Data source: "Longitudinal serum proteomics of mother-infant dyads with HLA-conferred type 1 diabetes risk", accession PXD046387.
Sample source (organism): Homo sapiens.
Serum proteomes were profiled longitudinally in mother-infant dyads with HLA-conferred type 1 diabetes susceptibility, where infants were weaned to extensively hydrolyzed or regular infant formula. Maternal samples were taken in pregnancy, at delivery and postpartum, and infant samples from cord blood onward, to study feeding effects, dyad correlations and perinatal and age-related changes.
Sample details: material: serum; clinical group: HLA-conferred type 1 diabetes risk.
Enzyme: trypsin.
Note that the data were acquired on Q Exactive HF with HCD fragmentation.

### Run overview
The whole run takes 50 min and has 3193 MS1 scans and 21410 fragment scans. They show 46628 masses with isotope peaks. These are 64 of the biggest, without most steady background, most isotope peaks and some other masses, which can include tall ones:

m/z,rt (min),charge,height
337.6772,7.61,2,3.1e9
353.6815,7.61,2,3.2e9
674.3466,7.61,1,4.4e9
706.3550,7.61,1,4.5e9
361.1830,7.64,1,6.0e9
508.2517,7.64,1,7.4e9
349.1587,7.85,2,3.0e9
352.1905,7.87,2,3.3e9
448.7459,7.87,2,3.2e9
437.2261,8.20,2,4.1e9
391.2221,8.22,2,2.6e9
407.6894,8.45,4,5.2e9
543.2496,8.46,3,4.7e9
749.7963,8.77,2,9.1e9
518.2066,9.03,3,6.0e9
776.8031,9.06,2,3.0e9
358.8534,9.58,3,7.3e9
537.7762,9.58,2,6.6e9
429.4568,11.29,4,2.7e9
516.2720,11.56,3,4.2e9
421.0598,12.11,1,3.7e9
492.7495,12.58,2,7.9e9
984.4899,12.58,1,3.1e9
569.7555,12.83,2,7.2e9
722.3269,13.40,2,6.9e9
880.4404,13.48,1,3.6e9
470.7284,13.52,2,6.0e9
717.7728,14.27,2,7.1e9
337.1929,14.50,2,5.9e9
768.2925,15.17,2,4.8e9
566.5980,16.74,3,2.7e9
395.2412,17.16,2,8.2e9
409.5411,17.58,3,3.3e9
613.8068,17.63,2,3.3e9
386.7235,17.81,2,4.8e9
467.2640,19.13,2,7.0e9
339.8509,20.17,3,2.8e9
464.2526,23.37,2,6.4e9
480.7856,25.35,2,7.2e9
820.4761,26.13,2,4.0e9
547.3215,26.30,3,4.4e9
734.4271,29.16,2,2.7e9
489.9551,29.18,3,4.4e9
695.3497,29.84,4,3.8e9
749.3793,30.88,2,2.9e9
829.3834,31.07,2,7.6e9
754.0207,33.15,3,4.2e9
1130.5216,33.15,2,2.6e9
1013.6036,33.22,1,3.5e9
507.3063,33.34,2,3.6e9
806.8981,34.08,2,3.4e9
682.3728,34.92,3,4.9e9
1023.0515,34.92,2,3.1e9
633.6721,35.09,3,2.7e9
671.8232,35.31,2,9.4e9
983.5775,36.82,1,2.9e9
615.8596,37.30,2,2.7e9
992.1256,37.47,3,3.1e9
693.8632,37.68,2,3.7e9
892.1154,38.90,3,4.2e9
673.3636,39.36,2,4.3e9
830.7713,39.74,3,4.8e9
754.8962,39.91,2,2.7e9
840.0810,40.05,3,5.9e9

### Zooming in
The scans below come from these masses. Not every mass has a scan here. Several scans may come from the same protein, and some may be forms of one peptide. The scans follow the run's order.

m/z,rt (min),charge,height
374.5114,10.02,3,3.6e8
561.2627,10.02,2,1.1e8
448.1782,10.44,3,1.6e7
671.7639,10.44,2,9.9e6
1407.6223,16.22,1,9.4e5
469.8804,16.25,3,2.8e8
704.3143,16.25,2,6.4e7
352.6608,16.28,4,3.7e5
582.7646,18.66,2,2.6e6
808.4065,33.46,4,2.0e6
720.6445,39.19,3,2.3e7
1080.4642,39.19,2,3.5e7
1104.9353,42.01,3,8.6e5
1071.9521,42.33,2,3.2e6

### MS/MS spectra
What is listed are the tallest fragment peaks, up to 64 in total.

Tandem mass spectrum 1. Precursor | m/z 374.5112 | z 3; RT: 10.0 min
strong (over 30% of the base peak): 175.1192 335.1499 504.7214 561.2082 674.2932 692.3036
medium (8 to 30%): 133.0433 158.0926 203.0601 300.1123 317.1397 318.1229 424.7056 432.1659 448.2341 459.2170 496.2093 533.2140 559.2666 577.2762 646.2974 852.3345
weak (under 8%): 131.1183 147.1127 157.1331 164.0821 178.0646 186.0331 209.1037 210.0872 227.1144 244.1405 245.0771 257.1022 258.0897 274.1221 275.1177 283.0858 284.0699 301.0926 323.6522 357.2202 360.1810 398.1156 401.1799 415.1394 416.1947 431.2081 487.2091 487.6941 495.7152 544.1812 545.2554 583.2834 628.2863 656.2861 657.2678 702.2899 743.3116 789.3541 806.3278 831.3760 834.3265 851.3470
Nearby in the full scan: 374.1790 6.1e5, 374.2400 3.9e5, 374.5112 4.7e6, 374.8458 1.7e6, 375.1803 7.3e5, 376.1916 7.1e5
Fragment annotation: [(133.0433, "C(cam) immonium"), (158.0926, "y1-NH3"), (175.1192, "y1"), (245.0771, "internal DE"), (274.1221, "b2"), (317.1397, "y2-H2O"), (318.1229, "y2-NH3"), (335.1499, "y2"), (401.1799, "internal RDE"), (416.1947, "y6-NH3++"), (424.7056, "y6++"), (431.2081, "y3-NH3"), (432.1659, "internal C[Carbamidomethyl]RD"), (448.2341, "y3"), (495.7152, "y7-H2O++"), (496.2093, "y7-NH3++"), (504.7214, "y7++"), (545.2554, "b4"), (559.2666, "y4-H2O"), (561.2082, "internal C[Carbamidomethyl]RDE"), (577.2762, "y4"), (646.2974, "a5"), (656.2861, "b5-H2O"), (657.2678, "b5-NH3"), (674.2932, "b5"), (692.3036, "y5"), (831.3760, "y6-NH3")]
Putative IDs:
1. LC[Carbamidomethyl]RDELC[Carbamidomethyl]R, 99%
Source protein: Complement C3 (C3, P01024)

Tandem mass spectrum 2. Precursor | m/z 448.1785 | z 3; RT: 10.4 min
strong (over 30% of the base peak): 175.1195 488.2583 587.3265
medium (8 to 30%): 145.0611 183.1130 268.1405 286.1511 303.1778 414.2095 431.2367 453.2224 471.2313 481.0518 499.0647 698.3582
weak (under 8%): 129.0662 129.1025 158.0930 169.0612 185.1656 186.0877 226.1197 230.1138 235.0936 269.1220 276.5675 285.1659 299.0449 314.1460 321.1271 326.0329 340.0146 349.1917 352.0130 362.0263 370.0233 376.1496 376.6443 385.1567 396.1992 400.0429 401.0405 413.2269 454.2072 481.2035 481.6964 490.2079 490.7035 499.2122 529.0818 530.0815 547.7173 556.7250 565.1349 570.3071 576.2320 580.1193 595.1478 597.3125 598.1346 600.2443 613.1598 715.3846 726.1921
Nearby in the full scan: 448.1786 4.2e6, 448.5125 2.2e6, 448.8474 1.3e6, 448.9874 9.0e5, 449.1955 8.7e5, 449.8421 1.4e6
Fragment annotation: [(145.0611, "b2"), (158.0930, "y1-NH3"), (175.1195, "y1"), (186.0877, "internal GQ"), (285.1659, "y2-H2O"), (286.1511, "y2-NH3"), (303.1778, "y2"), (314.1460, "internal GQQ"), (413.2269, "y3-H2O"), (414.2095, "y3-NH3"), (431.2367, "y3"), (471.2313, "y4-NH3"), (488.2583, "y4"), (587.3265, "y5"), (698.3582, "y6-NH3"), (715.3846, "y6")]
Putative IDs:
1. SGSDEVQVGQQR plus an iron(III) ion in place of three protons (+52.911 Da), site not determined, 90%
Source protein: Complement C3 (C3, P01024)

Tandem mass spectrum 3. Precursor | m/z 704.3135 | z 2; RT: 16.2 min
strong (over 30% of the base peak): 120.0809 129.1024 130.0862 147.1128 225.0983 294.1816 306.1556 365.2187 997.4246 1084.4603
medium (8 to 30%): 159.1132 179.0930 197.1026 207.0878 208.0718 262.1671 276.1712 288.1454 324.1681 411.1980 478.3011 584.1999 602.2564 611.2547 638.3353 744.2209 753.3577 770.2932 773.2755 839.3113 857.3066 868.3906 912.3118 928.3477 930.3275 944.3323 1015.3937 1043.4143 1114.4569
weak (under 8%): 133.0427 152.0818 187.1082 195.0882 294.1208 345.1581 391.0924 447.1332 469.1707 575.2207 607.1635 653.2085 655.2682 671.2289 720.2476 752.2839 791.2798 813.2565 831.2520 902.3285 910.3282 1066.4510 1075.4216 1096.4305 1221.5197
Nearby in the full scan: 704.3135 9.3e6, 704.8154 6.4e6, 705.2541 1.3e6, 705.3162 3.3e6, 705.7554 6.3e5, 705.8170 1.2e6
Fragment annotation: [(120.0809, "F immonium"), (129.1024, "y1-H2O"), (130.0862, "y1-NH3"), (133.0427, "C(cam) immonium"), (147.1128, "y1"), (159.1132, "a2"), (187.1082, "b2"), (197.1026, "internal SH-CO"), (207.0878, "internal SH-H2O"), (225.0983, "internal SH"), (276.1712, "y2-H2O"), (294.1816, "y2"), (306.1556, "b3-H2O"), (324.1681, "b3"), (345.1581, "internal C[Carbamidomethyl]LA"), (365.2187, "y3"), (391.0924, "internal DDC[Carbamidomethyl]"), (411.1980, "b4"), (447.1332, "internal SEDD"), (469.1707, "internal HSED"), (478.3011, "y4"), (602.2564, "y10-H2O++"), (611.2547, "y10++"), (638.3353, "y5"), (655.2682, "b6"), (752.2839, "b7-H2O"), (753.3577, "y6"), (770.2932, "b7"), (868.3906, "y7"), (902.3285, "a8"), (912.3118, "b8-H2O"), (930.3275, "b8"), (997.4246, "y8"), (1043.4143, "b9"), (1066.4510, "y9-H2O"), (1084.4603, "y9"), (1096.4305, "b10-H2O"), (1114.4569, "b10"), (1221.5197, "y10")]
Putative IDs:
1. VSHSEDDC[Carbamidomethyl]LAFK, 99%
Source protein: Complement C3 (C3, P01024)

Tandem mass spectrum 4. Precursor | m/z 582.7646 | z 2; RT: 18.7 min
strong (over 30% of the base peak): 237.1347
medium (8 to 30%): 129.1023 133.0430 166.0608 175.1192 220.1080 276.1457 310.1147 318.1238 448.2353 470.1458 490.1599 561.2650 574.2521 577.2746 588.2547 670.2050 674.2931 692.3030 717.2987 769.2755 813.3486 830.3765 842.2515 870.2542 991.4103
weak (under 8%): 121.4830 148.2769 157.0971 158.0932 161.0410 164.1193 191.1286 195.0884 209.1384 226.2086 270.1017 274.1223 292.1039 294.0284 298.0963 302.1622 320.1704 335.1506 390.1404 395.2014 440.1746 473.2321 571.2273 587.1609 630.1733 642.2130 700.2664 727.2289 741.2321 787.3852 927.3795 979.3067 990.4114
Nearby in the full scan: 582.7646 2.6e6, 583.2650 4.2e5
Against scan 1, the neutral mass is about 43.00 Da heavier. Recurring here: scan 1's y1, y2, y3, y4 and y5. Moved by the same mass: that scan's b4 to 588.2547, b5 to 717.2987.
Fragment annotation: [(129.1023, "a1"), (133.0430, "C(cam) immonium"), (157.0971, "b1"), (158.0932, "y1-NH3"), (175.1192, "y1"), (274.1223, "internal LC[Carbamidomethyl]"), (318.1238, "y2-NH3"), (335.1506, "y2"), (448.2353, "y3"), (473.2321, "b3"), (571.2273, "b4-NH3"), (574.2521, "precursor-NH3++"), (577.2746, "y4"), (588.2547, "b4"), (674.2931, "y5-H2O"), (692.3030, "y5"), (700.2664, "b5-NH3"), (717.2987, "b5"), (813.3486, "b6-NH3"), (830.3765, "b6"), (990.4114, "b7"), (991.4103, "y7-NH3")]
Putative IDs:
1. [Carbamyl]-LC[Carbamidomethyl]RDELC[Carbamidomethyl]R, 90%
Source protein: Complement C3 (C3, P01024)

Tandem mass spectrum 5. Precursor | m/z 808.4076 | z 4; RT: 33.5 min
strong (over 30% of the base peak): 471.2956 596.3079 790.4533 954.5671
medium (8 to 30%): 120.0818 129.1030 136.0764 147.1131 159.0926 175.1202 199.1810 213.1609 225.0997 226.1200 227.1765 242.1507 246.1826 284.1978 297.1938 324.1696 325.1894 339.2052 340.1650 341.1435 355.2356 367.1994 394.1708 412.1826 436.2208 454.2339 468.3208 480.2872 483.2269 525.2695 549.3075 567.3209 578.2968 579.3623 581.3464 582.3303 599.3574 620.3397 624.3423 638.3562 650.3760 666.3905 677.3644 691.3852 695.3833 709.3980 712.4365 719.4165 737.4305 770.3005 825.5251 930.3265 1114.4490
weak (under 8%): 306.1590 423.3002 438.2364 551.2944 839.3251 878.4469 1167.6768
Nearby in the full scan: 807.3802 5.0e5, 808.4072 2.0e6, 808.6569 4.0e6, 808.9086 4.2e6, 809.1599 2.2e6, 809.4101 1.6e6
Against scan 3, the neutral mass is about 1822.99 Da heavier. Recurring here: scan 3's b3, b7, b8, b10 and y1.
Fragment annotation: [(120.0818, "F immonium"), (129.1030, "y1-H2O"), (136.0764, "Y immonium"), (147.1131, "y1"), (226.1200, "internal PGA"), (246.1826, "y2"), (306.1590, "b3-H2O"), (324.1696, "b3"), (325.1894, "internal PGAV"), (339.2052, "internal IQP"), (355.2356, "internal LIQ"), (471.2956, "y5"), (582.3303, "y6-NH3"), (599.3574, "y6"), (712.4365, "y7"), (770.3005, "b7"), (825.5251, "y8"), (930.3265, "b8"), (954.5671, "y9"), (1114.4490, "b10"), (1167.6768, "y11")]
Putative IDs:
1. VSHSEDDC[Carbamidomethyl]LAFKVHQYFNVELIQPGAVK, 90%
Source protein: Complement C3 (C3, P01024)

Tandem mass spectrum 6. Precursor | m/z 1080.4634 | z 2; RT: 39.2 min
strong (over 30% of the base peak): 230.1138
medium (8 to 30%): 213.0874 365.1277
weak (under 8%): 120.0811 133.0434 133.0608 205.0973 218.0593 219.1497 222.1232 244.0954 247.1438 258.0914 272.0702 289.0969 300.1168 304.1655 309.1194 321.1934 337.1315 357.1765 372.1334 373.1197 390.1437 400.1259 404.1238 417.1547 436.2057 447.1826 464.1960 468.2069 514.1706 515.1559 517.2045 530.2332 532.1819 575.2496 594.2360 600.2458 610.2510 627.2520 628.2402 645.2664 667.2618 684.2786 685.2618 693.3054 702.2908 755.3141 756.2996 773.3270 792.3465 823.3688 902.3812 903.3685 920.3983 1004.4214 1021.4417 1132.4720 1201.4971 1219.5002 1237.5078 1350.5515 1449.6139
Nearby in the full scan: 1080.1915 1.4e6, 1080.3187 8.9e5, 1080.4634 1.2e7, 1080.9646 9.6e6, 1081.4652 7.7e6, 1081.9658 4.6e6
Fragment annotation: [(120.0811, "F immonium"), (133.0434, "C(cam) immonium"), (133.0608, "y1"), (205.0973, "internal FG"), (213.0874, "y2-NH3"), (218.0593, "internal GC[Carbamidomethyl]"), (219.1497, "internal VF-CO"), (230.1138, "y2"), (244.0954, "internal QD"), (247.1438, "internal VF"), (258.0914, "internal C[Carbamidomethyl]P"), (272.0702, "b2-NH3"), (289.0969, "b2"), (304.1655, "internal VFG"), (357.1765, "internal QDL"), (365.1277, "internal FGC[Carbamidomethyl]"), (372.1334, "y3-H2O"), (373.1197, "y3-NH3"), (390.1437, "y3"), (400.1259, "b3-NH3"), (404.1238, "internal C[Carbamidomethyl]QD"), (417.1547, "b3"), (464.1960, "internal VFGC[Carbamidomethyl]"), (514.1706, "b4-H2O"), (515.1559, "b4-NH3"), (517.2045, "internal C[Carbamidomethyl]QDL"), (532.1819, "b4"), (594.2360, "y5"), (627.2520, "b5-H2O"), (628.2402, "b5-NH3"), (645.2664, "b5"), (684.2786, "b6-H2O"), (685.2618, "b6-NH3"), (693.3054, "y6"), (702.2908, "b6"), (755.3141, "b7-H2O"), (756.2996, "b7-NH3"), (773.3270, "b7"), (902.3812, "b8-H2O"), (903.3685, "b8-NH3"), (920.3983, "b8"), (1004.4214, "b9-NH3"), (1021.4417, "b9"), (1132.4720, "b10-H2O"), (1219.5002, "b11-H2O"), (1237.5078, "b11"), (1350.5515, "b12-H2O"), (1449.6139, "b13-H2O")]
Putative IDs:
1. QC[Carbamidomethyl]QDLGAFTESMVVFGC[Carbamidomethyl]PN, 99%
Source protein: Complement C3 (C3, P01024)

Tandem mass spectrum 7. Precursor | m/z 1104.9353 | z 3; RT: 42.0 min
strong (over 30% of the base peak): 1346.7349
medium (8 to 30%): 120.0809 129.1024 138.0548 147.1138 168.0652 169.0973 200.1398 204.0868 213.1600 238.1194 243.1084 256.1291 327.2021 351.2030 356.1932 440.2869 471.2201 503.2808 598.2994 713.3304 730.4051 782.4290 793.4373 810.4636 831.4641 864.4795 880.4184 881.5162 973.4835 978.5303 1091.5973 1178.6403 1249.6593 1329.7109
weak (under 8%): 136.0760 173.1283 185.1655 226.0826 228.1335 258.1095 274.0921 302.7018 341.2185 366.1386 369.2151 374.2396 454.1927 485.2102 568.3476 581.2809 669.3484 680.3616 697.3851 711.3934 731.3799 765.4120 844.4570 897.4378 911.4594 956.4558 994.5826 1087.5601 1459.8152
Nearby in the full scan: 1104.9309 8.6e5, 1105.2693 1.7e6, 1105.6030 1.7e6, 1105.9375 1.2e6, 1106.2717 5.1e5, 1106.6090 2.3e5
Fragment annotation: [(120.0809, "F immonium"), (129.1024, "y1-H2O"), (147.1138, "y1"), (169.0973, "internal PA"), (185.1655, "a2"), (200.1398, "internal NL-CO"), (213.1600, "b2"), (228.1335, "internal NL"), (238.1194, "internal PAS-H2O"), (243.1084, "internal NQ"), (256.1291, "internal PAS"), (258.1095, "internal QE"), (327.2021, "b3"), (356.1932, "internal NLQ"), (369.2151, "internal LPAS"), (374.2396, "y3"), (440.2869, "b4"), (471.2201, "internal NQLD"), (485.2102, "internal NQNQ"), (503.2808, "y4"), (568.3476, "b5"), (680.3616, "b6-NH3"), (697.3851, "b6"), (730.4051, "y6"), (793.4373, "b7-NH3"), (810.4636, "b7"), (831.4641, "y7"), (864.4795, "b8-NH3"), (881.5162, "b8"), (978.5303, "y8"), (994.5826, "b9"), (1091.5973, "y9"), (1178.6403, "y10"), (1249.6593, "y11"), (1329.7109, "y12-NH3"), (1346.7349, "y12"), (1459.8152, "y13")]
Putative IDs:
1. LVNLQELALNQNQLDFLPASLFTNLENLK, 99%
Source protein: Platelet glycoprotein V (GP5, P40197)

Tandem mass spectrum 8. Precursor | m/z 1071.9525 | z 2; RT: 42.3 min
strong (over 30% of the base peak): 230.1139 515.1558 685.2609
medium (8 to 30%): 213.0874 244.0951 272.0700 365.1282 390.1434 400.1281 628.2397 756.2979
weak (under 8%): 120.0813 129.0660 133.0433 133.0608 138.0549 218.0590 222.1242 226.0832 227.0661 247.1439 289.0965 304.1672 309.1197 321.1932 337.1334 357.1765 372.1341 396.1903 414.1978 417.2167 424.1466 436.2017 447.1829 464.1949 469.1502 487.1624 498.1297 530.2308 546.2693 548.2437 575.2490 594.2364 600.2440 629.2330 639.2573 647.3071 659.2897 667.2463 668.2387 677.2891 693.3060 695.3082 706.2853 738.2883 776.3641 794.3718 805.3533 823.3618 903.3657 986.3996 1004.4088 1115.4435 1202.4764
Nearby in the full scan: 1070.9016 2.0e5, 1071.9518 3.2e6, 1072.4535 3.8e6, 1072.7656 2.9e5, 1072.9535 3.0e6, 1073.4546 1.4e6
Relative to scan 6, the neutral mass is about 17.02 Da lighter. Recurring here: scan 6's y1, y2, y3, y5 and y6. Shifted by that mass: that scan's b2 to 272.0700, b3 to 400.1281, b4 to 515.1558, b5 to 628.2397, b6 to 685.2609.
Fragment annotation: [(120.0813, "F immonium"), (129.0660, "internal GA"), (133.0433, "C(cam) immonium"), (133.0608, "y1"), (213.0874, "y2-NH3"), (218.0590, "internal GC[Carbamidomethyl]"), (230.1139, "y2"), (244.0951, "internal QD"), (247.1439, "internal VF"), (272.0700, "b2"), (289.0965, "internal C[Carbamidomethyl]Q"), (304.1672, "internal VFG"), (357.1765, "internal QDL"), (365.1282, "internal FGC[Carbamidomethyl]"), (372.1341, "a3"), (390.1434, "y3"), (400.1281, "b3"), (414.1978, "internal QDLG"), (417.2167, "internal SMVV"), (464.1949, "internal VFGC[Carbamidomethyl]"), (487.1624, "a4"), (498.1297, "b4-NH3"), (515.1558, "b4"), (594.2364, "y5"), (600.2440, "a5"), (628.2397, "b5"), (667.2463, "b6-H2O"), (668.2387, "b6-NH3"), (685.2609, "b6"), (693.3060, "y6"), (738.2883, "b7-H2O"), (756.2979, "b7"), (903.3657, "b8"), (986.3996, "b9-H2O"), (1004.4088, "b9"), (1115.4435, "b10-H2O"), (1202.4764, "b11-H2O")]
Putative IDs:
1. [Gln->pyro-Glu]-QC[Carbamidomethyl]QDLGAFTESMVVFGC[Carbamidomethyl]PN, 99%
Source protein: Complement C3 (C3, P01024)

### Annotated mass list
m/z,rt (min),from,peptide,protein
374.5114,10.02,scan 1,LC[Carbamidomethyl]RDELC[Carbamidomethyl]R,C3
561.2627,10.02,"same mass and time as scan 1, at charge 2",LC[Carbamidomethyl]RDELC[Carbamidomethyl]R,C3
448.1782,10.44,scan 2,"SGSDEVQVGQQR and an iron(III) ion in place of three protons (+52.911 Da), position not fixed by the fragments",C3
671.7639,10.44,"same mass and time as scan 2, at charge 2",SGSDEVQVGQQR with an iron(III) ion in place of three protons (+52.911 Da) (unlocalised),C3
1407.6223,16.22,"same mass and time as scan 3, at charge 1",VSHSEDDC[Carbamidomethyl]LAFK,C3
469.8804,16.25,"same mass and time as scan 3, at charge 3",VSHSEDDC[Carbamidomethyl]LAFK,C3
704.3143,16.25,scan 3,VSHSEDDC[Carbamidomethyl]LAFK,C3
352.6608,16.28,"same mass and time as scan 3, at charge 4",VSHSEDDC[Carbamidomethyl]LAFK,C3
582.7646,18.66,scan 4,[Carbamyl]-LC[Carbamidomethyl]RDELC[Carbamidomethyl]R,C3
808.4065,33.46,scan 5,VSHSEDDC[Carbamidomethyl]LAFKVHQYFNVELIQPGAVK,C3
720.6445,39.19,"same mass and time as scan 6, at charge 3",QC[Carbamidomethyl]QDLGAFTESMVVFGC[Carbamidomethyl]PN,C3
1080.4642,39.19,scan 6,QC[Carbamidomethyl]QDLGAFTESMVVFGC[Carbamidomethyl]PN,C3
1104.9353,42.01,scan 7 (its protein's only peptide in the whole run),LVNLQELALNQNQLDFLPASLFTNLENLK,GP5 (rests on one peptide)
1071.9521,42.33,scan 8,[Gln->pyro-Glu]-QC[Carbamidomethyl]QDLGAFTESMVVFGC[Carbamidomethyl]PN,C3

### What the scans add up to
- Scans 1, 2, 3, 4, 5, 6 and 8: 5 peptides of Complement C3 (C3, P01024). These scans cover residues 1451-1478, 1505-1512, 1571-1582 and 1645-1663 of its 1663 residues.